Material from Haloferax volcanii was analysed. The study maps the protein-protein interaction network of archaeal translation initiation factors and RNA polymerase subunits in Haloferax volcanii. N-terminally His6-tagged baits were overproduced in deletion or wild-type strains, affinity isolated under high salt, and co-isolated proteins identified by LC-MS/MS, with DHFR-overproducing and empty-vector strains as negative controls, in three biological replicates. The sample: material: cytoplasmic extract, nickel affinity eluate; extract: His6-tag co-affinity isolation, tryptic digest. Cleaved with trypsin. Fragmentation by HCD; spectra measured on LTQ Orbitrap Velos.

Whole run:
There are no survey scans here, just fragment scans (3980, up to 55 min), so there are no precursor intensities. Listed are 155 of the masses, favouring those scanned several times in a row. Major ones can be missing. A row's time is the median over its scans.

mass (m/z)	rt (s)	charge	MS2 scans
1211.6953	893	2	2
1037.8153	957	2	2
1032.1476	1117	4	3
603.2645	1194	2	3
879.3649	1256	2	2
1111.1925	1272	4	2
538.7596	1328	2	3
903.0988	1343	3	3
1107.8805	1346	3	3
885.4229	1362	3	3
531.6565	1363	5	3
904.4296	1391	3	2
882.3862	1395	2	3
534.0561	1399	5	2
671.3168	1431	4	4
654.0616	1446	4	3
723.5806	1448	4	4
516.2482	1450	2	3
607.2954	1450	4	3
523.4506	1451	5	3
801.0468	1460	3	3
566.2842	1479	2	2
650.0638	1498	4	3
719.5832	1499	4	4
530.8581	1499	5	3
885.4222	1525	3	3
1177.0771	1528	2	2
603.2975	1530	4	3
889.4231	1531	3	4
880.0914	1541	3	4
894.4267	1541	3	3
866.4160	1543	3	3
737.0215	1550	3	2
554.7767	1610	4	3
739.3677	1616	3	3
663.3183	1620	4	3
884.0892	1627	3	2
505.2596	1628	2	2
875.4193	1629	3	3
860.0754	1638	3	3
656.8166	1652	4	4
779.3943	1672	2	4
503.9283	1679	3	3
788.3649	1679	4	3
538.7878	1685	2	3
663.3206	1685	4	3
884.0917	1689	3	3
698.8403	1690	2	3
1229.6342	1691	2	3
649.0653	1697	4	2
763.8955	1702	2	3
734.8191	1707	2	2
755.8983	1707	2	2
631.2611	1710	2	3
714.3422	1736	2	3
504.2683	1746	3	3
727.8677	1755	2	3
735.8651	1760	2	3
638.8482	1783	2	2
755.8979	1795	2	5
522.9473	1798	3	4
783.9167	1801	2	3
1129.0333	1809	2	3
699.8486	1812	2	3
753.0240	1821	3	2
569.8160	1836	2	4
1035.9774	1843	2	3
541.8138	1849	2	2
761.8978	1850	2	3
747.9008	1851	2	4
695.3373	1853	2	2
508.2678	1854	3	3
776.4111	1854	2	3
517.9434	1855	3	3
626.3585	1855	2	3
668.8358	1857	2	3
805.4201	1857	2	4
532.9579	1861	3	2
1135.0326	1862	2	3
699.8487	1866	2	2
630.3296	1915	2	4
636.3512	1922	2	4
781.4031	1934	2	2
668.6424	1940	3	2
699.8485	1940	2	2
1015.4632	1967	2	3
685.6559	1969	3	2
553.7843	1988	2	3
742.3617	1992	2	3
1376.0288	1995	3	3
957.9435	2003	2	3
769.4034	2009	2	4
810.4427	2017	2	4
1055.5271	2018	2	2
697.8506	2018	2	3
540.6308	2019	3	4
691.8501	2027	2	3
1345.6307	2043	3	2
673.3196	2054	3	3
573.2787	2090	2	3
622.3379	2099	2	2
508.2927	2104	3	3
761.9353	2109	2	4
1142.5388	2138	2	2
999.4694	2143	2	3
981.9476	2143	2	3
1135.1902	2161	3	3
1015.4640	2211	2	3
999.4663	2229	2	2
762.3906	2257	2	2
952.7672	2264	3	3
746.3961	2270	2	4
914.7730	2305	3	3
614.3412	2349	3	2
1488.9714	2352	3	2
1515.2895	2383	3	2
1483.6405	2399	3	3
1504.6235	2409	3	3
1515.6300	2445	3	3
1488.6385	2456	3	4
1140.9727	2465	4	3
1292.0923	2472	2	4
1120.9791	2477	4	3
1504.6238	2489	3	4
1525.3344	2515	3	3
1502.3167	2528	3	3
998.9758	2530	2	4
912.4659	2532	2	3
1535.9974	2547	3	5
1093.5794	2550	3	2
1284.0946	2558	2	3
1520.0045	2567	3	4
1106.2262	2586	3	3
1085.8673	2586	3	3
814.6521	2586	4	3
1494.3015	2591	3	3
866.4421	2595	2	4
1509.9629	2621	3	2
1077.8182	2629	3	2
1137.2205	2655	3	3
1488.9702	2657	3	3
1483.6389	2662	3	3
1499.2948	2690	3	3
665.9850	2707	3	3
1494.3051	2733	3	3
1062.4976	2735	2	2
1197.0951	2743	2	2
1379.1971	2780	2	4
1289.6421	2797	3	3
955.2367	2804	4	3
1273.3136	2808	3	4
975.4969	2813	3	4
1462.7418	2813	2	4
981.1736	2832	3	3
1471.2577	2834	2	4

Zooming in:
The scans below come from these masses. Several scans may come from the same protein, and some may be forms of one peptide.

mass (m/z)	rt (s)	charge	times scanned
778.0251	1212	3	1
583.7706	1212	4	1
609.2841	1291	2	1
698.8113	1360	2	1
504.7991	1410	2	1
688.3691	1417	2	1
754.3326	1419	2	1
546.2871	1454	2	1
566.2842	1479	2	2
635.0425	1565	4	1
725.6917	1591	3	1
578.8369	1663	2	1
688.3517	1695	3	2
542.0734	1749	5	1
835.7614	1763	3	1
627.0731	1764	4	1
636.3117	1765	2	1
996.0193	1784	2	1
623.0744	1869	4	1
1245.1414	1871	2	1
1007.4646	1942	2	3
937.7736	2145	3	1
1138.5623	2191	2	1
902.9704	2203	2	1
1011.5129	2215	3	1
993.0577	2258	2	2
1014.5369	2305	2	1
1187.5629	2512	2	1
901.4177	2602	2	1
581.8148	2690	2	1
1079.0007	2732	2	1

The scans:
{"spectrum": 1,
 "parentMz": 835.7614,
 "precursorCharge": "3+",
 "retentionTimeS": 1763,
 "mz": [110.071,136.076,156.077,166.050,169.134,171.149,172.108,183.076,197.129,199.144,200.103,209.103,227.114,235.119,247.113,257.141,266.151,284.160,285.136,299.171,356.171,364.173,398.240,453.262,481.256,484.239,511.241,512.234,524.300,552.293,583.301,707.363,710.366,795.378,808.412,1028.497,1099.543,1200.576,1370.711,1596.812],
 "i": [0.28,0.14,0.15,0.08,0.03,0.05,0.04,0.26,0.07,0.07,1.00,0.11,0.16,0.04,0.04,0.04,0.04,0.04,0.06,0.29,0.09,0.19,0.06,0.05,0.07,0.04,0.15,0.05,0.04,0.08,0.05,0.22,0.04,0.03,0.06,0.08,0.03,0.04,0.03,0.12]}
Peak assignments:
110.071 → imm H
136.076 → imm Y
156.077 → y1+
169.134 → internal-PV-CO
171.149 → internal-VV-CO
172.108 → a2+
183.076 → b2-NH3+
197.129 → internal-PV
199.144 → internal-VV
200.103 → b2+
209.103 → y2-H2O+
227.114 → y2+
235.119 → internal-HP
247.113 → internal-VM[+15.9949]
257.141 → internal-FH-CO
266.151 → internal-PSV-H2O
284.160 → internal-PSV
285.136 → internal-FH
299.171 → b3+
356.171 → internal-FHA
364.173 → y3+
398.240 → b4+
481.256 → internal-PVFH
511.241 → y4+
552.293 → internal-PVFHA
707.363 → y6+
808.412 → y7+
1028.497 → y9+
1200.576 → y11+
1596.812 → y15+
Top hit: AQVVVM[+15.9949]QHPSVITAGYTPVFHAH
ID confidence: 95%
Next best: none
Source protein: Elongation factor 1-alpha (tuf, A0A6C0USX6)

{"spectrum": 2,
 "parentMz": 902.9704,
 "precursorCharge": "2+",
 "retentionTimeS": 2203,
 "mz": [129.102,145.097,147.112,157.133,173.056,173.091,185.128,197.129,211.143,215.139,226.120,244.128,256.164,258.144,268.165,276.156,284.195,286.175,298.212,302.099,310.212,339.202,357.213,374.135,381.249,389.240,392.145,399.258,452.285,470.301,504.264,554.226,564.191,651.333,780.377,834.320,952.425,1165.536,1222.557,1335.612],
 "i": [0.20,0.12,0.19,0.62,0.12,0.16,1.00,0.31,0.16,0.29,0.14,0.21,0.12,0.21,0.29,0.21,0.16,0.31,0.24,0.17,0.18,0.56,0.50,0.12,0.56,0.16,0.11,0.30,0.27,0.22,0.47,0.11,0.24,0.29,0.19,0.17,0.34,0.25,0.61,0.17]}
Peak assignments:
129.102 → y1-H2O+
145.097 → internal-TA-CO
147.112 → y1+
157.133 → a2+
173.056 → internal-GD
173.091 → internal-TA
185.128 → b2+
197.129 → internal-IT-H2O
215.139 → internal-IT
258.144 → y2-H2O+
268.165 → internal-ITA-H2O
276.156 → y2+
286.175 → internal-ITA
298.212 → b3+
302.099 → internal-GDE
374.135 → internal-DEF-H2O
381.249 → b4-H2O+
389.240 → y3+
392.145 → internal-DEF
399.258 → b4+
452.285 → b5-H2O+
470.301 → b5+
504.264 → y4+
651.333 → y5+
780.377 → y6+
952.425 → y8+
1165.536 → y11+
1222.557 → y12+
Top hit: ALITAIGGGVGDEFDIEK
ID confidence: 99%
Next best: none
Source protein: DNA gyrase subunit B (gyrB, D4GZ01)

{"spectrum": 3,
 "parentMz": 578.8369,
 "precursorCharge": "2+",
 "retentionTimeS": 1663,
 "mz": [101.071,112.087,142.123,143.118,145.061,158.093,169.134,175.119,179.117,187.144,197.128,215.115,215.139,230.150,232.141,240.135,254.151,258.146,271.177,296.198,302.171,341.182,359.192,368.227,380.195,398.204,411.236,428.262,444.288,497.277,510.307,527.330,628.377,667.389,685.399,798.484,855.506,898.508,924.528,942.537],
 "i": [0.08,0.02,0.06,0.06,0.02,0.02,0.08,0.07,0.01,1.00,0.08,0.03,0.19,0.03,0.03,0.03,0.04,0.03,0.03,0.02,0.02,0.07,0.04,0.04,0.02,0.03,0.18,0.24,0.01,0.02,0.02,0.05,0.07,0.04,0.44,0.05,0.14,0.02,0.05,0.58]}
Peak assignments:
112.087 → imm R-NH3
145.061 → internal-SG
158.093 → y1-NH3+
175.119 → y1+
187.144 → a2+
197.128 → b2-H2O+
215.115 → y2-NH3+
215.139 → b2+
232.141 → y2+
240.135 → internal-ISG-H2O
254.151 → internal-PVG
258.146 → internal-ISG
296.198 → internal-VPV
302.171 → b3+
341.182 → b4-H2O+
359.192 → b4+
411.236 → y4-NH3+
428.262 → y4+
510.307 → y5-NH3+
527.330 → y5+
628.377 → y6+
667.389 → y7-H2O+
685.399 → y7+
798.484 → y8+
855.506 → y9+
924.528 → y10-H2O+
942.537 → y10+
Top hit: TISGIGTVPVGR
ID confidence: 99%
Next best: none
Source protein: Elongation factor 1-alpha (tuf, A0A6C0USX6)

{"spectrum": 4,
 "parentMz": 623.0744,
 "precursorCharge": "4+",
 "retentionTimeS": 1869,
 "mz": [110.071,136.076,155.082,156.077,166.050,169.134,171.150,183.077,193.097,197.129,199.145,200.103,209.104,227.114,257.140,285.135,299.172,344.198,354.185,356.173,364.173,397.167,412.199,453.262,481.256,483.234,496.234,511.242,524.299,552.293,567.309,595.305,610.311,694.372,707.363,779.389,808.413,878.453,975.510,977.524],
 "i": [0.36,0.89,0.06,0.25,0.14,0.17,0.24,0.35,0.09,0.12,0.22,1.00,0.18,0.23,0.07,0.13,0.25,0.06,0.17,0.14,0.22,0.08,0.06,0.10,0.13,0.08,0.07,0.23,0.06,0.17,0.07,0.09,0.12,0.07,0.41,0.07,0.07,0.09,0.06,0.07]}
Relative to scan 1, this peptide measures about 15.99 Da lighter. Shared peaks include scan 1's b2+, b3+, y1+, y2+, y3+, y4+, y6+ and y7+.
Peak assignments:
110.071 → imm H
136.076 → imm Y
156.077 → y1+
169.134 → internal-PV-CO
171.150 → internal-VV-CO
183.077 → b2-NH3+
197.129 → internal-PV
199.145 → internal-VV
200.103 → b2+
209.104 → y2-H2O+
227.114 → y2+
257.140 → internal-FH-CO
285.135 → internal-FH
299.172 → b3+
344.198 → internal-PVF
354.185 → y6++
356.173 → internal-FHA
364.173 → y3+
397.167 → internal-MQH
481.256 → internal-PVFH
496.234 → internal-VMQH
511.242 → y4+
552.293 → internal-PVFHA
610.311 → y5+
707.363 → y6+
808.413 → y7+
Top hit: AQVVVMQHPSVITAGYTPVFHAH
ID confidence: 90%
Next best: none
Source protein: Elongation factor 1-alpha (tuf, A0A6C0USX6)

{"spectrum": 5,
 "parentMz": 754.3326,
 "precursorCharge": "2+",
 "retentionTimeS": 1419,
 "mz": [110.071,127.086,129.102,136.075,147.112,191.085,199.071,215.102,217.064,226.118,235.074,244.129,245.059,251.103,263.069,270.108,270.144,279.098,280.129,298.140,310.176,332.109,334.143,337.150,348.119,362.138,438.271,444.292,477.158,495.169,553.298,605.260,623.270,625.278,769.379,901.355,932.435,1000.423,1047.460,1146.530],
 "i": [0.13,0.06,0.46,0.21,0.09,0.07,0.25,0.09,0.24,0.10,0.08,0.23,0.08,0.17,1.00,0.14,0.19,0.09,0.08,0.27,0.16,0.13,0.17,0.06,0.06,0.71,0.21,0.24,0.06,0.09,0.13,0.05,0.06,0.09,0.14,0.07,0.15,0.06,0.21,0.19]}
Peak assignments:
129.102 → y1-H2O+
136.075 → imm Y
147.112 → y1+
199.071 → b2-CH4SO+
215.102 → internal-DV
235.074 → a2+
244.129 → internal-DK
245.059 → b2-H2O+
251.103 → internal-YS
263.069 → b2+
279.098 → internal-DY
298.140 → b3-CH4SO+
310.176 → y2+
332.109 → internal-SED
334.143 → a3+
362.138 → b3+
438.271 → y3+
495.169 → internal-DYSE
553.298 → y4+
769.379 → y6+
932.435 → y7+
1047.460 → y8+
1146.530 → y9+
Top hit: M[+15.9949]DVVDYSEDKYK
ID confidence: 99%
Next best: none
Source protein: Elongation factor 1-alpha (tuf, A0A6C0USX6)

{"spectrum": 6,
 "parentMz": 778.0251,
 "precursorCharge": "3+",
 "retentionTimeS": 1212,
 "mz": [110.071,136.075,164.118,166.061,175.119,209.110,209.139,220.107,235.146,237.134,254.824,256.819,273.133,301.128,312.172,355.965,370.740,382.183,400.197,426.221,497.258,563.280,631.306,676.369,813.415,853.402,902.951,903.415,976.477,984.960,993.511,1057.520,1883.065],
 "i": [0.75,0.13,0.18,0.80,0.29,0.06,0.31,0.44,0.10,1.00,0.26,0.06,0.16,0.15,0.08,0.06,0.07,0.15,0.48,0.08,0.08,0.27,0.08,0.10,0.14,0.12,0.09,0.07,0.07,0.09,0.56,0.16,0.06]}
Peak assignments:
110.071 → imm H
136.075 → imm Y
175.119 → y1+
209.139 → a2+
237.134 → b2+
273.133 → internal-HY-CO
301.128 → internal-HY
382.183 → b3-H2O+
400.197 → b3+
426.221 → y3+
563.280 → y4+
676.369 → y5+
813.415 → y6+
993.511 → y8-CH4SO+
1057.520 → y8+
Top hit: VHYVNAGYM[+15.9949]SHPM[+15.9949]HIHNHR
ID confidence: 90%
Next best: none
Source protein: Multicopper oxidase domain-containing protein (FQA18_08570, A0A558GBA0)

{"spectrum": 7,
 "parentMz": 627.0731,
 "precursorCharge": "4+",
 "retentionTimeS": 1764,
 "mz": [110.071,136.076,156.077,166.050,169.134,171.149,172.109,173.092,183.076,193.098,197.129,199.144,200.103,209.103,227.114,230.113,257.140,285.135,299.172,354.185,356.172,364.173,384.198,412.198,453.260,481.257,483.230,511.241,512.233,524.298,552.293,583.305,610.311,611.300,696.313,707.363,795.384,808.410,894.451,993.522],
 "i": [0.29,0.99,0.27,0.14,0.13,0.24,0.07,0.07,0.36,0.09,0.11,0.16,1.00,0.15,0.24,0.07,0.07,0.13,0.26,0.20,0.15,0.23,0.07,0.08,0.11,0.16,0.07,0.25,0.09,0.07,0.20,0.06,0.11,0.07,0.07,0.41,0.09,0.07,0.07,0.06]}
The same neutral mass as scan 1, at another charge and at about the same time. Recurring here: scan 1's b2+, b3+, y1+, y2+, y3+, y4+, y6+ and y7+.
Peak assignments:
110.071 → imm H
136.076 → imm Y
156.077 → y1+
169.134 → internal-PV-CO
171.149 → internal-VV-CO
172.109 → a2+
173.092 → internal-TA
183.076 → b2-NH3+
197.129 → internal-PV
199.144 → internal-VV
200.103 → b2+
209.103 → y2-H2O+
227.114 → y2+
230.113 → internal-TAG
257.140 → internal-FH-CO
285.135 → internal-FH
299.172 → b3+
354.185 → y6++
356.172 → internal-FHA
364.173 → y3+
481.257 → internal-PVFH
511.241 → y4+
552.293 → internal-PVFHA
610.311 → y5+
707.363 → y6+
808.410 → y7+
Top hit: AQVVVM[+15.9949]QHPSVITAGYTPVFHAH
ID confidence: 80%
Next best: other (20%)
Source protein: Elongation factor 1-alpha (tuf, A0A6C0USX6), if the peptide is right

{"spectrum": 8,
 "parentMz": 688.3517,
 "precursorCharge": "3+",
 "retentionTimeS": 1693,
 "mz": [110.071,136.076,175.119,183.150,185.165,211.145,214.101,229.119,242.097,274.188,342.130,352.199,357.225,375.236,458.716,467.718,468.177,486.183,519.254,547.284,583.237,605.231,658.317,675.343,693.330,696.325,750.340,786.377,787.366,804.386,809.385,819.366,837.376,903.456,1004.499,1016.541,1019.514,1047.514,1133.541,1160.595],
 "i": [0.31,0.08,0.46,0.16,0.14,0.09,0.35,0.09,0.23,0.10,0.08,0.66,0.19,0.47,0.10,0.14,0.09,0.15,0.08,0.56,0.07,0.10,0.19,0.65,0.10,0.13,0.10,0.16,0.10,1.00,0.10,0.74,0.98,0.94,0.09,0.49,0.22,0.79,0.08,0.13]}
Peak assignments:
110.071 → imm H
175.119 → y1+
183.150 → internal-PI-CO
211.145 → internal-PI
229.119 → internal-VE
274.188 → y2+
342.130 → internal-PED
352.199 → b3+
357.225 → y3-H2O+
375.236 → y3+
458.716 → b9-H2O++
467.718 → b9++
486.183 → internal-PEDGS
547.284 → y5+
583.237 → internal-PEDGSP
658.317 → y6-NH3+
675.343 → y6+
750.340 → b7+
786.377 → y7-H2O+
787.366 → y7-NH3+
804.386 → y7+
809.385 → a8+
819.366 → b8-H2O+
837.376 → b8+
903.456 → y8+
1016.541 → y9+
1019.514 → a10+
1047.514 → b10+
1160.595 → b11+
Top hit: TLHPEDGSPIIVEQGDTVR
ID confidence: 99%
Next best: none
Source protein: Multicopper oxidase domain-containing protein (FQA18_08570, A0A558GBA0)

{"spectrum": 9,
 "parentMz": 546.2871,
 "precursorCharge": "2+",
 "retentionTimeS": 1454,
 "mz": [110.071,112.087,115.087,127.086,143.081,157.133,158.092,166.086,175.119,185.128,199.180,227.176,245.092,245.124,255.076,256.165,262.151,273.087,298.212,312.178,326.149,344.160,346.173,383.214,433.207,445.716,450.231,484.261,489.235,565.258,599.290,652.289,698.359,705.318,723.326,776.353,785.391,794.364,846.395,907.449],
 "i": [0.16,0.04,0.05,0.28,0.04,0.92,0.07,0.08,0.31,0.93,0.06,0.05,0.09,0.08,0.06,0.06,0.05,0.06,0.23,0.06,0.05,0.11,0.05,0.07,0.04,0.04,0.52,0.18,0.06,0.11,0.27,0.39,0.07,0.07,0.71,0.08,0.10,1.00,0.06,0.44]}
Peak assignments:
112.087 → imm R-NH3
115.087 → internal-AA-CO
143.081 → internal-AA
157.133 → a2+
158.092 → y1-NH3+
175.119 → y1+
185.128 → b2+
199.180 → internal-LL-CO
227.176 → internal-LL
245.124 → y2-NH3+
256.165 → internal-LAA
262.151 → y2+
298.212 → b3+
346.173 → y3-NH3+
433.207 → y4-NH3+
445.716 → y9-NH3++
450.231 → y4+
565.258 → y5+
652.289 → y6+
705.318 → y7-H2O+
723.326 → y7+
776.353 → y8-H2O+
794.364 → y8+
907.449 → y9+
Top hit: ALLAASDSTSR
ID confidence: 99%
Next best: none
Source protein: DUF8103 domain-containing protein (JK351_12105, A0A8T5CES9)

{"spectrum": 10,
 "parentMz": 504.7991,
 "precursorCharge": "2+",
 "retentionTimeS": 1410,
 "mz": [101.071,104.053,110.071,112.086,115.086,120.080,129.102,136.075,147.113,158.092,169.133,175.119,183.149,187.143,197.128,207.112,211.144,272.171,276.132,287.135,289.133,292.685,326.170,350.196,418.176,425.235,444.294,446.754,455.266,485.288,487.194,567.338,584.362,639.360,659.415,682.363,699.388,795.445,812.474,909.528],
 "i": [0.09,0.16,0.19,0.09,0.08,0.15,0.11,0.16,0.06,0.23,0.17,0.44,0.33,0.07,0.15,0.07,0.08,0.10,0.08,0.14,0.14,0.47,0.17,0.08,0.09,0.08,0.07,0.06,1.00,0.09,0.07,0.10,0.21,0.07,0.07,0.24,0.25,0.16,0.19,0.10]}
Peak assignments:
112.086 → imm R-NH3
158.092 → y1-NH3+
169.133 → a2+
175.119 → y1+
183.149 → internal-PI-CO
197.128 → b2+
211.144 → internal-PI
272.171 → y2+
292.685 → y5++
326.170 → internal-PID
350.196 → y6++
425.235 → b4+
446.754 → y8-NH3++
455.266 → y8++
567.338 → y5-NH3+
584.362 → y5+
682.363 → y6-NH3+
699.388 → y6+
795.445 → y7-NH3+
812.474 → y7+
909.528 → y8+
Top hit: VPIDVGRPR
ID confidence: 99%
Next best: none
Source protein: Transcriptional regulator (FQA18_07445, A0A6C0V3L3)

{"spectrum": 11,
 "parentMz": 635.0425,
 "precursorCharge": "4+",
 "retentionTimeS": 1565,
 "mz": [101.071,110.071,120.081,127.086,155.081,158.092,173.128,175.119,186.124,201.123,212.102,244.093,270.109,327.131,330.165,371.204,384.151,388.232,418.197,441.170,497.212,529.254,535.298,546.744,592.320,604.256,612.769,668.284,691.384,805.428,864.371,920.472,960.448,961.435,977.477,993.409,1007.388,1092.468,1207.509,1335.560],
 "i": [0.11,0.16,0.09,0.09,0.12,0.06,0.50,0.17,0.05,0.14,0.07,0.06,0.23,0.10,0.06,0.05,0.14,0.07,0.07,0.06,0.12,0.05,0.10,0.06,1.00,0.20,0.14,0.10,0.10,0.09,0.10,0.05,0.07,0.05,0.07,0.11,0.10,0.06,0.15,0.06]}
Peak assignments:
101.071 → imm Q
110.071 → imm H
120.081 → imm F
127.086 → internal-GP-CO
155.081 → internal-GP
158.092 → y1-NH3+
173.128 → a2+
175.119 → y1+
201.123 → b2+
212.102 → internal-GPG
244.093 → internal-DQ
270.109 → internal-PGD
327.131 → internal-GPGD
330.165 → b3+
371.204 → y3-NH3+
384.151 → internal-PGDN
388.232 → y3+
497.212 → b8++
529.254 → y10-NH3++
535.298 → y4+
546.744 → b9++
592.320 → y5+
604.256 → b10++
668.284 → b11++
691.384 → y6+
805.428 → y7+
864.371 → b7+
920.472 → y8+
960.448 → y9-NH3+
961.435 → y18-H2O++
977.477 → y9+
993.409 → b8+
1092.468 → b9+
1207.509 → b10+
1335.560 → b11+
Top hit: TVEMHHEEVDQAGPGDNVGFNVR
ID confidence: 99%
Next best: none
Source protein: Elongation factor 1-alpha (tuf, A0A6C0USX6)

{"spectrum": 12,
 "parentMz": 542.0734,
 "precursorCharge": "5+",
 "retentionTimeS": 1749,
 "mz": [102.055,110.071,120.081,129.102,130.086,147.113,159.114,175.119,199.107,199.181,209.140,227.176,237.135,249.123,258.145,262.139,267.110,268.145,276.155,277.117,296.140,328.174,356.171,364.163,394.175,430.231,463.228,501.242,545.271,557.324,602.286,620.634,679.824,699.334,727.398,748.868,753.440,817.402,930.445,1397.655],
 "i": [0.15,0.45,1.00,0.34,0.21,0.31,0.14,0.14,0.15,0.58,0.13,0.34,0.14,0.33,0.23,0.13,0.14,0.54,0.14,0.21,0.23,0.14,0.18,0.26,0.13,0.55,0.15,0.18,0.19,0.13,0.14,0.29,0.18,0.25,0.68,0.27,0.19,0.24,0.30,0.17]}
Peak assignments:
102.055 → imm E
110.071 → imm H
120.081 → imm F
129.102 → y1-H2O+
130.086 → y1-NH3+
147.113 → y1+
199.181 → a2+
209.140 → internal-HV-CO
227.176 → b2+
237.135 → internal-HV
249.123 → internal-FE-CO
258.145 → y2-H2O+
267.110 → internal-EH
276.155 → y2+
277.117 → internal-FE
364.163 → internal-PEH
463.228 → internal-VPEH
545.271 → y13+++
620.634 → y15+++
699.334 → y11++
748.868 → y12++
817.402 → y13++
930.445 → y15++
1397.655 → y11+
Top hit: LLFETGSVPEHVIEQHREEAEEK
ID confidence: 90%
Next best: none
Source protein: Elongation factor 1-alpha (tuf, A0A6C0USX6)

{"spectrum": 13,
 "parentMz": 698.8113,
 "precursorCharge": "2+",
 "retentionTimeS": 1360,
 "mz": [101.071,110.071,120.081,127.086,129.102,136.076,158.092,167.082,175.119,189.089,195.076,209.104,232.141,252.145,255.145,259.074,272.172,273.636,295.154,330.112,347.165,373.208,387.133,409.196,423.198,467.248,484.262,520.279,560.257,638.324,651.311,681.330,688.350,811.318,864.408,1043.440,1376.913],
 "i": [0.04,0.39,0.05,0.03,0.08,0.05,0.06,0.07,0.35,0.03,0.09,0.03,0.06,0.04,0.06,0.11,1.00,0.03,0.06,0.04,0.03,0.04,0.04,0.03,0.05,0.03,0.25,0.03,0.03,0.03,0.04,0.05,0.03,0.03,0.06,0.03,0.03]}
Peak assignments:
101.071 → a1+
136.076 → imm Y
158.092 → y1-NH3+
175.119 → y1+
255.145 → y2-NH3+
259.074 → b2-NH3+
272.172 → y2+
330.112 → b3-NH3+
387.133 → b4-NH3+
651.311 → y5+
864.408 → y7+
Top hit: QM[+15.9949]AGENVTYDPR
ID confidence: 90%
Next best: none
Source protein: Multicopper oxidase domain-containing protein (FQA18_08570, A0A558GBA0)

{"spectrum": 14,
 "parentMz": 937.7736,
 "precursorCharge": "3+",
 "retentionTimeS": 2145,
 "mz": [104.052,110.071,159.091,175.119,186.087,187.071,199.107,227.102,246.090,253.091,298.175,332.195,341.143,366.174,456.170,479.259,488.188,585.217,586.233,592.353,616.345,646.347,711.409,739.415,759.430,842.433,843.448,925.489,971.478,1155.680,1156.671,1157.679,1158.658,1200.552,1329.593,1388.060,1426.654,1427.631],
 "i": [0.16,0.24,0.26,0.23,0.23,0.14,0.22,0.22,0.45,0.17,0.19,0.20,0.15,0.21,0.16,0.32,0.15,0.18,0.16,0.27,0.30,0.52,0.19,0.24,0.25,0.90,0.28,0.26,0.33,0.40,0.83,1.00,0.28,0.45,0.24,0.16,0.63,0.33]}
Peak assignments:
104.052 → imm M
110.071 → imm H
159.091 → imm W
175.119 → y1+
187.071 → internal-EG
199.107 → internal-PE-CO
227.102 → internal-PE
246.090 → internal-NM
253.091 → internal-HD
341.143 → internal-PEGG
366.174 → internal-LHD
456.170 → internal-PEGGD
479.259 → b4+
585.217 → internal-PEGGDE
592.353 → b5+
616.345 → y6+
739.415 → b6+
842.433 → y8+
925.489 → b7+
971.478 → y9+
1200.552 → y12+
1329.593 → y13+
1426.654 → y14+
Top hit: ILHDLFWQNMSPEGGDEPEGALAER
ID confidence: 90%
Next best: none
Source protein: Superoxide dismutase [Mn] 1 (sod1, Q03300) (or a close relative)

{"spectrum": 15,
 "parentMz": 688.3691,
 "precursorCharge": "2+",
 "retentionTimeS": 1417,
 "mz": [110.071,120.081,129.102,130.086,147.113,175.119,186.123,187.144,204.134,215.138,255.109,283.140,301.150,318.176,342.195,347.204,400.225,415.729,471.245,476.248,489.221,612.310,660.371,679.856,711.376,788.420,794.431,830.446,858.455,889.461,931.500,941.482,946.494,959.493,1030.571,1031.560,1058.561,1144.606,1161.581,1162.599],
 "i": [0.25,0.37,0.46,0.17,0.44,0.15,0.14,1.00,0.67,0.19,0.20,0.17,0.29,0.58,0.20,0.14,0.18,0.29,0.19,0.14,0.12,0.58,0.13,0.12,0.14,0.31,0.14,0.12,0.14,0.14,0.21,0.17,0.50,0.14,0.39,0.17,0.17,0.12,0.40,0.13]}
Peak assignments:
120.081 → imm F
129.102 → y1-H2O+
130.086 → y1-NH3+
147.113 → y1+
186.123 → y2-H2O+
204.134 → y2+
255.109 → b2-NH3+
301.150 → y3-NH3+
318.176 → y3+
400.225 → b3+
471.245 → b8-H2O++
612.310 → b5+
679.856 → precursor-NH3++
711.376 → b6+
931.500 → a8+
941.482 → b8-H2O+
959.493 → b8+
1030.571 → a9+
1058.561 → b9+
Top hit: DRKPDVFTVNGK
ID confidence: 99%
Next best: none
Source protein: Multicopper oxidase domain-containing protein (FQA18_08570, A0A558GBA0)

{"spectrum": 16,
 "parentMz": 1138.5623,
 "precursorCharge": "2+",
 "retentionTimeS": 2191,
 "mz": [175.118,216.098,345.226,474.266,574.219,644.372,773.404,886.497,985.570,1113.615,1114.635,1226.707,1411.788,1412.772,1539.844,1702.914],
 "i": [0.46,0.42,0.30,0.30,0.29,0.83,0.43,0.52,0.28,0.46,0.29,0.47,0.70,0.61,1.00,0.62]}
Peak assignments:
175.118 → y1+
216.098 → b2+
345.226 → y3+
474.266 → y4+
574.219 → b5+
644.372 → y6+
773.404 → y7+
886.497 → y8+
985.570 → y9+
1113.615 → y10+
1226.707 → y11+
1411.788 → y13+
1539.844 → y15+
1702.914 → y16+
Top hit: SQDNEYGAGQIQVLEGLEAVR
ID confidence: 99%
Next best: none
Source protein: DNA gyrase subunit B (gyrB, D4GZ01)

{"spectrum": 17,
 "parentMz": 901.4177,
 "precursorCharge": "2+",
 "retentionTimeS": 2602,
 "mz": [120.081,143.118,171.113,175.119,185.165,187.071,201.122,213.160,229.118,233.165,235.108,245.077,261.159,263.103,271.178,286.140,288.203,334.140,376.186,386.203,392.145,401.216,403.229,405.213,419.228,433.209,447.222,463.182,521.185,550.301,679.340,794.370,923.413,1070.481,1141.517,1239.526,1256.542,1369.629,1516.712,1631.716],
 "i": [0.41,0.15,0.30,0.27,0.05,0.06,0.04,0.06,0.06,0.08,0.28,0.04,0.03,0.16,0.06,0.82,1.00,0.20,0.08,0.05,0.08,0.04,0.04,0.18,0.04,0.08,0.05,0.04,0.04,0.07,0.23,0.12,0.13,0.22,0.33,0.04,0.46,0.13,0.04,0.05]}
Peak assignments:
120.081 → imm F
143.118 → a2+
171.113 → b2+
175.119 → y1+
187.071 → internal-AD
201.122 → internal-ID-CO
229.118 → internal-ID
233.165 → internal-FI-CO
235.108 → internal-DF-CO
245.077 → internal-ED
261.159 → internal-FI
263.103 → internal-DF
271.178 → y2-NH3+
286.140 → b3+
288.203 → y2+
334.140 → internal-ADF
376.186 → internal-DFI
386.203 → y3-NH3+
392.145 → internal-FED
403.229 → y3+
405.213 → a4+
433.209 → b4+
447.222 → internal-ADFI
463.182 → internal-DAFE
521.185 → internal-FEDE
550.301 → y4+
679.340 → y5+
794.370 → y6+
923.413 → y7+
1070.481 → y8+
1141.517 → y9+
1239.526 → y10-NH3+
1256.542 → y10+
1369.629 → y11+
1631.716 → y13+
Top hit: VADFIDAFEDEFDIR
ID confidence: 99%
Next best: none
Source protein: Alanine dehydrogenase (ala, A0A6C0UNH3)

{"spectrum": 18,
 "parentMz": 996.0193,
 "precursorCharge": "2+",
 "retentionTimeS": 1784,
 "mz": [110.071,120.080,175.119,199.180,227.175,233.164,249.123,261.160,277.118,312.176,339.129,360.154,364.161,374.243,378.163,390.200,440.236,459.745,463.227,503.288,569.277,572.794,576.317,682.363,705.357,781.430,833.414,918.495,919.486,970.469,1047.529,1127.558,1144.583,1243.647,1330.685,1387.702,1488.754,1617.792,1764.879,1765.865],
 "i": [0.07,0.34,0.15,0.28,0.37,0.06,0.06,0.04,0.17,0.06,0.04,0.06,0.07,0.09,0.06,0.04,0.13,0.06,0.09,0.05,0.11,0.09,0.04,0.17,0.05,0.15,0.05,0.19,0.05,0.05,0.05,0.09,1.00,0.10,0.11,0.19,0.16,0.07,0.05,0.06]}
Against scan 12, this peptide measures about 715.31 Da lighter. The peaks in common include that scan's b2+. Moved by the same mass, divided by the ion's charge: scan 12's y11+ to 682.363 (y5+ here), y15++ to 572.794 (y9++ here).
Peak assignments:
110.071 → imm H
120.080 → imm F
175.119 → y1+
199.180 → a2+
227.175 → b2+
233.164 → internal-LF-CO
249.123 → internal-FE-CO
261.160 → internal-LF
277.118 → internal-FE
312.176 → y2+
360.154 → internal-FET-H2O
364.161 → internal-PEH
374.243 → b3+
378.163 → internal-FET
390.200 → internal-LFE
440.236 → y3+
463.227 → internal-VPEH
503.288 → b4+
569.277 → y4+
572.794 → y9++
576.317 → internal-PEHVI
682.363 → y5+
705.357 → internal-PEHVIE
781.430 → y6+
918.495 → y7+
1047.529 → y8+
1127.558 → y9-NH3+
1144.583 → y9+
1243.647 → y10+
1330.685 → y11+
1387.702 → y12+
1488.754 → y13+
1617.792 → y14+
1764.879 → y15+
Top hit: LLFETGSVPEHVIEQHR
ID confidence: 99%
Next best: none
Source protein: Elongation factor 1-alpha (tuf, A0A6C0USX6)

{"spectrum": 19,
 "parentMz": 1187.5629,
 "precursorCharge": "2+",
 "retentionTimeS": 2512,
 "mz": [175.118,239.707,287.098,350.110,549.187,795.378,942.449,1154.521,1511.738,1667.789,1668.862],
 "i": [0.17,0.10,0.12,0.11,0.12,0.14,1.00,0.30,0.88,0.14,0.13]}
Peak assignments:
175.118 → y1+
287.098 → internal-NGD
795.378 → y6+
942.449 → y7+
1154.521 → y9+
1511.738 → y12+
Top hit: GSNGDLYGVPLFPDFPTMQYR
ID confidence: 90%
Next best: none
Source protein: Extracellular solute-binding protein (JK351_04630, A0A8T5CLX9)

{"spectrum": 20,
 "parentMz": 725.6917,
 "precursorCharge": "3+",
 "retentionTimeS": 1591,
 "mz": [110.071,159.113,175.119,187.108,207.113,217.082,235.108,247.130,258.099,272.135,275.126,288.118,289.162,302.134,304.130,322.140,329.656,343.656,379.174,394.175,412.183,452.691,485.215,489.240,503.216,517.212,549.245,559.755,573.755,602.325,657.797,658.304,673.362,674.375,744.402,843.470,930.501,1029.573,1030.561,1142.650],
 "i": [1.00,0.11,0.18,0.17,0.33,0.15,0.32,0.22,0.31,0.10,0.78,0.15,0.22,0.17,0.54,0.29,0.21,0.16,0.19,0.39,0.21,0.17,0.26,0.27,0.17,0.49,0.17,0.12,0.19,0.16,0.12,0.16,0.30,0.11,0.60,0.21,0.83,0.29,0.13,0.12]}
Peak assignments: no ion series assigned
Top hit: none found

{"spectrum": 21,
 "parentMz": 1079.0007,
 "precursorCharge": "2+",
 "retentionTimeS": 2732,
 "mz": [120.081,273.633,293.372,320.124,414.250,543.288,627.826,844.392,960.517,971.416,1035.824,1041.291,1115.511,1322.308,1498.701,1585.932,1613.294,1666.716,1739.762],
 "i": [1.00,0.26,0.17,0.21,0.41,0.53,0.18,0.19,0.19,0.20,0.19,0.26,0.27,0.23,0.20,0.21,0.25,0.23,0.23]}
Peak assignments:
120.081 → imm F
320.124 → b3+
414.250 → y4+
543.288 → y5+
844.392 → y7+
Top hit: GDFVSAFFEVVDWDEPAAR
ID confidence: 60%
Next best: other (40%)
Source protein: Superoxide dismutase [Mn] 1 (sod1, Q03300) (or a close relative), if the peptide is right

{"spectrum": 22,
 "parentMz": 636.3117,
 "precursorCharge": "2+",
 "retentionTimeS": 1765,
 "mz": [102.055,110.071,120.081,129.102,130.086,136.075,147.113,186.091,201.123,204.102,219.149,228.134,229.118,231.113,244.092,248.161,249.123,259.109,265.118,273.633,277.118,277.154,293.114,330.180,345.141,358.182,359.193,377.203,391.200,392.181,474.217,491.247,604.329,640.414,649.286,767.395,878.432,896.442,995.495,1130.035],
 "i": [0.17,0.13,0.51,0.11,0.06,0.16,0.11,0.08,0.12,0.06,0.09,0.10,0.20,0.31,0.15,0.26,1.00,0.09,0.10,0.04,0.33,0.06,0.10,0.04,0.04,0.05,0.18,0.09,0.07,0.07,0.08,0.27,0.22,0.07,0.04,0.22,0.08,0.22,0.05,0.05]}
Peak assignments:
102.055 → a1+
120.081 → imm F
129.102 → y1-H2O+
130.086 → y1-NH3+
136.075 → imm Y
147.113 → y1+
201.123 → internal-VE-CO
228.134 → internal-LN
229.118 → internal-VE
244.092 → internal-NE
248.161 → y2+
249.123 → a2+
259.109 → b2-H2O+
265.118 → internal-EY-CO
277.118 → b2+
277.154 → internal-YL
293.114 → internal-EY
345.141 → internal-NET
359.193 → y3-H2O+
377.203 → y3+
391.200 → internal-YLN
392.181 → internal-VEY
474.217 → y4-NH3+
491.247 → y4+
604.329 → y5+
767.395 → y6+
878.432 → y7-H2O+
896.442 → y7+
Top hit: EFVEYLNETK
ID confidence: 99%
Next best: none
Source protein: DNA gyrase subunit B (gyrB, D4GZ01)

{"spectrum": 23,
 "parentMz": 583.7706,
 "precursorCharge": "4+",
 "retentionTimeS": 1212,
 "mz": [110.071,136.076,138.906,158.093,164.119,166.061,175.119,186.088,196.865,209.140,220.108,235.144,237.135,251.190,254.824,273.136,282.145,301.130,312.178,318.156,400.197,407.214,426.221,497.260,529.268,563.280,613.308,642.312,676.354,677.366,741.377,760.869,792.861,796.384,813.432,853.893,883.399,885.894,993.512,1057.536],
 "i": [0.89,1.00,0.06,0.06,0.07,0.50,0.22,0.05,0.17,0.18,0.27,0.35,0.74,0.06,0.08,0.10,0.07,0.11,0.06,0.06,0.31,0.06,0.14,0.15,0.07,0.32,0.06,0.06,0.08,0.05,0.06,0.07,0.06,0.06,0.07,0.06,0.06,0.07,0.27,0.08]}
Same neutral mass as scan 6, at another charge and at about the same time. Shared peaks include that scan's b2+, b3+, y1+, y3+, y4+, y5+ and y6+.
Peak assignments:
110.071 → imm H
136.076 → imm Y
158.093 → y1-NH3+
175.119 → y1+
186.088 → internal-NA
209.140 → a2+
237.135 → b2+
273.136 → internal-HY-CO
282.145 → y4++
301.130 → internal-HY
312.178 → y2+
400.197 → b3+
407.214 → y6++
426.221 → y3+
497.260 → y8-CH4SO++
529.268 → y8++
563.280 → y4+
613.308 → b5+
676.354 → y5+
741.377 → b7+
796.384 → y6-NH3+
813.432 → y6+
993.512 → y8-CH4SO+
Top hit: VHYVNAGYM[+15.9949]SHPM[+15.9949]HIHNHR
ID confidence: 99%
Next best: none
Source protein: Multicopper oxidase domain-containing protein (FQA18_08570, A0A558GBA0)

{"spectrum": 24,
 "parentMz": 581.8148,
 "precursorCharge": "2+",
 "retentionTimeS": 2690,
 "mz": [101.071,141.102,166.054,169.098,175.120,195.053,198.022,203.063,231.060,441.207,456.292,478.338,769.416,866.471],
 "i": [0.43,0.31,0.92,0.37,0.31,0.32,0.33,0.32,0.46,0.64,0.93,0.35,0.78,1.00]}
Peak assignments:
101.071 → imm Q
141.102 → a2+
169.098 → b2+
175.120 → y1+
456.292 → y4+
769.416 → y7+
866.471 → y8+
Top hit: APQPPTDAPLR
ID confidence: 99%
Next best: none
Source protein: Elongation factor 1-alpha (tuf, A0A6C0USX6)

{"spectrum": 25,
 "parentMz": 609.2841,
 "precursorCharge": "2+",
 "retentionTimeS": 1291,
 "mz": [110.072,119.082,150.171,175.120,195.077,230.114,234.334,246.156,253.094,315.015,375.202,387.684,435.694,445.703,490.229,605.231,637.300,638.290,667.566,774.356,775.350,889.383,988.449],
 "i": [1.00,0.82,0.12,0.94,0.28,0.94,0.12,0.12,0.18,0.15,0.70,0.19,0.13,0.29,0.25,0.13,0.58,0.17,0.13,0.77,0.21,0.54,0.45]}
Peak assignments:
110.072 → imm H
175.120 → y1+
230.114 → b2+
253.094 → internal-DH
375.202 → y3+
387.684 → y6++
490.229 → y4+
637.300 → y5+
774.356 → y6+
889.383 → y7+
988.449 → y8+
Top hit: TQVDHFDAER
ID confidence: 90%
Next best: none
Source protein: FAD-binding protein (FQA18_06945, A0A6C0UQB8)

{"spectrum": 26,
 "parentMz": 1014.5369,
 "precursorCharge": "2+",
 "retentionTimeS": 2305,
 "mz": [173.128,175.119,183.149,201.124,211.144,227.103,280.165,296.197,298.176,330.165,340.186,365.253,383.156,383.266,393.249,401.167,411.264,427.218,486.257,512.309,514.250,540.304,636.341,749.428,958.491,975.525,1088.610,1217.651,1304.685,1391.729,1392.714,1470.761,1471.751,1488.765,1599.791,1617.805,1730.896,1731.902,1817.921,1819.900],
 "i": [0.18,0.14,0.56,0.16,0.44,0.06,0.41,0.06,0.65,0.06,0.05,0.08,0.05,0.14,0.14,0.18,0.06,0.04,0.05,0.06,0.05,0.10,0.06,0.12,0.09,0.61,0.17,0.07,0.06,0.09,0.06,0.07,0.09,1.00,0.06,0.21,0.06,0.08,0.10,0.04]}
Peak assignments:
173.128 → internal-LS-CO
175.119 → y1+
183.149 → a2+
201.124 → internal-LS
211.144 → b2+
227.103 → internal-EP
280.165 → b3-H2O+
298.176 → b3+
330.165 → internal-SIE
340.186 → internal-IEP
383.266 → a4+
393.249 → b4-H2O+
401.167 → internal-EPSS
411.264 → b4+
427.218 → internal-SIEP
512.309 → a5+
514.250 → internal-PSSEI
540.304 → b5+
636.341 → y6+
749.428 → y7+
958.491 → y9-NH3+
975.525 → y9+
1088.610 → y10+
1217.651 → y11+
1304.685 → y12+
1391.729 → y13+
1392.714 → b13+
1470.761 → y14-H2O+
1471.751 → y14-NH3+
1488.765 → y14+
1599.791 → y15-H2O+
1617.805 → y15+
1730.896 → y16+
1731.902 → y16+ M+1
1817.921 → y17+
Top hit: PLSIEPSSEIPELGSFAVR
ID confidence: 99%
Next best: none
Source protein: Elongation factor 1-alpha (tuf, A0A6C0USX6)

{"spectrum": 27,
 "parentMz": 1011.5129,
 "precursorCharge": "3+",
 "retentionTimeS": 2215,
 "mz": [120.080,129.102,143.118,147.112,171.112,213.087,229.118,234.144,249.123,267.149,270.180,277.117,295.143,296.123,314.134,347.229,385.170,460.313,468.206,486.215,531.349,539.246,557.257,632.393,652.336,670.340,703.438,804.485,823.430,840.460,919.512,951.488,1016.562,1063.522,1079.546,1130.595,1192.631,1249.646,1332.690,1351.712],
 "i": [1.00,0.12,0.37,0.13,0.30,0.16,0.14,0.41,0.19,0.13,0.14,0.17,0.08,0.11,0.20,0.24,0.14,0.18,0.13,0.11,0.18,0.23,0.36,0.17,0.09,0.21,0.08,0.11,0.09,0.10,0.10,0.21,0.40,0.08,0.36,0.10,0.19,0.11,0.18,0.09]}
Peak assignments:
120.080 → imm F
129.102 → y1-H2O+
143.118 → a2+
147.112 → y1+
171.112 → b2+
213.087 → internal-PD
229.118 → internal-VE
234.144 → y2+
249.123 → internal-TF
267.149 → internal-FF-CO
270.180 → b3+
277.117 → internal-FE
295.143 → internal-FF
296.123 → internal-PDT-H2O
314.134 → internal-PDT
347.229 → y3+
385.170 → internal-PDTA
460.313 → y4+
486.215 → internal-PDTAT
531.349 → y5+
557.257 → internal-PDTATA
632.393 → y6+
703.438 → y7+
804.485 → y8+
823.430 → b8+
919.512 → y9+
951.488 → b9+
1016.562 → y10+
1079.546 → b10+
1130.595 → y11+
1192.631 → b11+
1249.646 → b12+
1332.690 → b13-H2O+
Top hit: GIVESVTHQQLGTFFEENPDTATAIISK
ID confidence: 99%
Next best: none
Source protein: DNA gyrase subunit B (gyrB, D4GZ01)

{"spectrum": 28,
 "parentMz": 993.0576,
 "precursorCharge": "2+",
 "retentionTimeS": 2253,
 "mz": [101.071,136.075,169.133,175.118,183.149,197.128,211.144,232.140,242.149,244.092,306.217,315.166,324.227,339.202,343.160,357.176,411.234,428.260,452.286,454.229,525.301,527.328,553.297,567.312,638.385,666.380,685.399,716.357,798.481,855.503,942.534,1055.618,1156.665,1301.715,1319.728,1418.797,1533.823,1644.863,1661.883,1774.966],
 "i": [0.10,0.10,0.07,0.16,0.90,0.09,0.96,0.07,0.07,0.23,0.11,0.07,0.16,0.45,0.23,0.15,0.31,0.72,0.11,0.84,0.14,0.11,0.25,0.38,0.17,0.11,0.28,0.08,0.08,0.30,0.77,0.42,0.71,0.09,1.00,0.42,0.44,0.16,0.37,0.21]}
Relative to scan 3, this peptide measures about 828.44 Da heavier. Shared peaks include scan 3's y1+, y2+, y4+, y5+, y7+, y8+, y9+ and y10+.
Peak assignments:
101.071 → imm Q
136.075 → imm Y
169.133 → internal-VP-CO
175.118 → y1+
183.149 → a2+
197.128 → internal-VP
211.144 → b2+
232.140 → y2+
242.149 → internal-IQ
244.092 → internal-QD
306.217 → b3-H2O+
315.166 → internal-SGIG
324.227 → b3+
339.202 → internal-PIQ
343.160 → internal-QDV
357.176 → internal-IQD
411.234 → y4-NH3+
428.260 → y4+
452.286 → b4+
454.229 → internal-PIQD
527.328 → y5+
553.297 → internal-PIQDV
567.312 → b5+
638.385 → a6+
666.380 → b6+
685.399 → y7+
716.357 → internal-PIQDVY
798.481 → y8+
855.503 → y9+
942.534 → y10+
1055.618 → y11+
1156.665 → y12+
1301.715 → y13-H2O+
1319.728 → y13+
1418.797 → y14+
1533.823 → y15+
1644.863 → y16-NH3+
1661.883 → y16+
1774.966 → y17+
Top hit: LPIQDVYTISGIGTVPVGR
ID confidence: 99%
Next best: none
Source protein: Elongation factor 1-alpha (tuf, A0A6C0USX6)

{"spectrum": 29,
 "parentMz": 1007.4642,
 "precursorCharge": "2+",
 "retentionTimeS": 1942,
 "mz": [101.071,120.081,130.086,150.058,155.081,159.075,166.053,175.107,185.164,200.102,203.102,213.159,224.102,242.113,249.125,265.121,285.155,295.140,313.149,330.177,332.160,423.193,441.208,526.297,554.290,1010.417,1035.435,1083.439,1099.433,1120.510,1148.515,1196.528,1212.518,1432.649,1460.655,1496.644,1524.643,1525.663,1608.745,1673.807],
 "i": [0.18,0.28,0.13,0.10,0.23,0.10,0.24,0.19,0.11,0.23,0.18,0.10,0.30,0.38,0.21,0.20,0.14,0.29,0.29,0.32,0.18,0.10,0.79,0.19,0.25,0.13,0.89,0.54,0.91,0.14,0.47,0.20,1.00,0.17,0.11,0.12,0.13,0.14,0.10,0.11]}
Peak assignments: no ion series assigned
Top hit: unassigned

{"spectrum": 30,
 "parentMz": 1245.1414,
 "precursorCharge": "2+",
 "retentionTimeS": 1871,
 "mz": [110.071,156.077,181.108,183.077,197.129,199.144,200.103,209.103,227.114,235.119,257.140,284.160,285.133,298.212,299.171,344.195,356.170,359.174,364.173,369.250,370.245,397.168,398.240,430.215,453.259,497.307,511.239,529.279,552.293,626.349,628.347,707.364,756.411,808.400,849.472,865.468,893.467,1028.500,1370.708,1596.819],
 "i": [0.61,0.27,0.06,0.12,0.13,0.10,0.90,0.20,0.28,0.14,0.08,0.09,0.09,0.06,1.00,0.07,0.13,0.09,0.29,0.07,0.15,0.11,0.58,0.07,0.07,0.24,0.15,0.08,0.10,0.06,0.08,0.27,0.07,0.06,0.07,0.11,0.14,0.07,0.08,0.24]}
The same neutral mass as scan 4, in a different charge state and at about the same time. The peaks in common include that scan's b2+, b3+, y1+, y2+, y3+, y4+ and y6+.
Peak assignments:
110.071 → imm H
156.077 → y1+
183.077 → b2-NH3+
197.129 → internal-PV
199.144 → internal-VV
200.103 → b2+
209.103 → y2-H2O+
227.114 → y2+
235.119 → internal-HP
257.140 → internal-FH-CO
284.160 → internal-PSV
285.133 → internal-FH
298.212 → internal-VVV
299.171 → b3+
344.195 → internal-PVF
356.170 → internal-FHA
359.174 → internal-VMQ
364.173 → y3+
370.245 → a4+
397.168 → internal-MQH
398.240 → b4+
497.307 → b5+
511.239 → y4+
552.293 → internal-PVFHA
628.347 → b6+
707.364 → y6+
756.411 → b7+
865.468 → a8+
893.467 → b8+
1028.500 → y9+
1596.819 → y15+
Top hit: AQVVVMQHPSVITAGYTPVFHAH
ID confidence: 99%
Next best: none
Source protein: Elongation factor 1-alpha (tuf, A0A6C0USX6)

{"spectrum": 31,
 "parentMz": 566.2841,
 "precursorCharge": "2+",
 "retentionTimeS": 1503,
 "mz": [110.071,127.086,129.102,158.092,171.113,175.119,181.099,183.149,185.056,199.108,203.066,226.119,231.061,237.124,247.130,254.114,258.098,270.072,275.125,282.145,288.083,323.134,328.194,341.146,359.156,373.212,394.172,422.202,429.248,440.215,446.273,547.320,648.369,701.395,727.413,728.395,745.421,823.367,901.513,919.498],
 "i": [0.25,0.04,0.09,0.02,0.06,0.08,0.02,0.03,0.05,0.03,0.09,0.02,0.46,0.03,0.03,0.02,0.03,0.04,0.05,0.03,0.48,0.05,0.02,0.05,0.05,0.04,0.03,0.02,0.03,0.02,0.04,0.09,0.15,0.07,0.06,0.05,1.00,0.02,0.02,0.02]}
Peak assignments:
158.092 → y1-NH3+
171.113 → internal-GI
175.119 → y1+
181.099 → internal-PT-H2O
199.108 → internal-PT
203.066 → a2+
231.061 → b2+
270.072 → b3-H2O+
288.083 → b3+
373.212 → y7++
429.248 → y4-NH3+
446.273 → y4+
547.320 → y5+
648.369 → y6+
727.413 → y7-H2O+
728.395 → y7-NH3+
745.421 → y7+
901.513 → y9+
Top hit: DDGVPTTTGIR
ID confidence: 99%
Next best: none
Source protein: Multicopper oxidase domain-containing protein (FQA18_08570, A0A558GBA0)

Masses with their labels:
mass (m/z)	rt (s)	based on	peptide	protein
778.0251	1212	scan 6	VHYVNAGYM[+15.9949]SHPM[+15.9949]HIHNHR	Multicopper oxidase domain-containing protein (A0A558GBA0)
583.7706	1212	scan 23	VHYVNAGYM[+15.9949]SHPM[+15.9949]HIHNHR	Multicopper oxidase domain-containing protein (A0A558GBA0)
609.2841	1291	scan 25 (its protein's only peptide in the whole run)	TQVDHFDAER	FAD-binding protein (A0A6C0UQB8) (rests on one peptide)
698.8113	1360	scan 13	QM[+15.9949]AGENVTYDPR	Multicopper oxidase domain-containing protein (A0A558GBA0)
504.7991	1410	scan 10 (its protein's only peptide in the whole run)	VPIDVGRPR	Transcriptional regulator (A0A6C0V3L3) (rests on one peptide)
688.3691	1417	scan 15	DRKPDVFTVNGK	Multicopper oxidase domain-containing protein (A0A558GBA0)
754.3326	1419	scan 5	M[+15.9949]DVVDYSEDKYK	tuf
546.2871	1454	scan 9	ALLAASDSTSR	DUF8103 domain-containing protein (A0A8T5CES9)
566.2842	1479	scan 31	DDGVPTTTGIR	Multicopper oxidase domain-containing protein (A0A558GBA0)
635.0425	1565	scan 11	TVEMHHEEVDQAGPGDNVGFNVR	tuf
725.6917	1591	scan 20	unknown	-
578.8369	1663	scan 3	TISGIGTVPVGR	tuf
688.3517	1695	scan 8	TLHPEDGSPIIVEQGDTVR	Multicopper oxidase domain-containing protein (A0A558GBA0)
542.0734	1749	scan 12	LLFETGSVPEHVIEQHREEAEEK	tuf
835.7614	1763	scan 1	AQVVVM[+15.9949]QHPSVITAGYTPVFHAH	tuf
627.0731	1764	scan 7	AQVVVM[+15.9949]QHPSVITAGYTPVFHAH (uncertain)	tuf, if the peptide is right
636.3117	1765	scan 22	EFVEYLNETK	gyrB
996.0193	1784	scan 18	LLFETGSVPEHVIEQHR	tuf
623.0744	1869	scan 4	AQVVVMQHPSVITAGYTPVFHAH	tuf
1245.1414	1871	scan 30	AQVVVMQHPSVITAGYTPVFHAH	tuf
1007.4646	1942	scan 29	unknown	-
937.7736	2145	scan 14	ILHDLFWQNMSPEGGDEPEGALAER	sod1 (or a close relative)
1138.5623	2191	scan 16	SQDNEYGAGQIQVLEGLEAVR	gyrB
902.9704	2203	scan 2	ALITAIGGGVGDEFDIEK	gyrB
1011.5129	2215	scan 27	GIVESVTHQQLGTFFEENPDTATAIISK	gyrB
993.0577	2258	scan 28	LPIQDVYTISGIGTVPVGR	tuf
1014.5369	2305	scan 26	PLSIEPSSEIPELGSFAVR	tuf
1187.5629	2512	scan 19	GSNGDLYGVPLFPDFPTMQYR	Extracellular solute-binding protein (A0A8T5CLX9)
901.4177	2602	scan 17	VADFIDAFEDEFDIR	ala
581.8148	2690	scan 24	APQPPTDAPLR	tuf
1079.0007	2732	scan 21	GDFVSAFFEVVDWDEPAAR (uncertain)	sod1 (or a close relative), if the peptide is right

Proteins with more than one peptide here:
- Scans 1, 3, 4, 5, 11, 12, 18, 24, 26, 28 and 30: 9 peptides of Elongation factor 1-alpha (tuf, A0A6C0USX6). These scans cover residues 26-48, 147-158, 215-244, 269-291, 319-341 and 386-404 of its 421 residues. Scan 7 may belong here too.
- Scans 2, 16, 22 and 27: 4 peptides of DNA gyrase subunit B (gyrB, D4GZ01). These scans cover residues 2-22, 228-237, 352-379 and 474-491 of its 639 residues.
- Scans 6, 8, 13, 15, 23 and 31: 5 peptides of Multicopper oxidase domain-containing protein (FQA18_08570, A0A558GBA0). These scans cover residues 154-164, 231-254 and 259-296 of its 385 residues.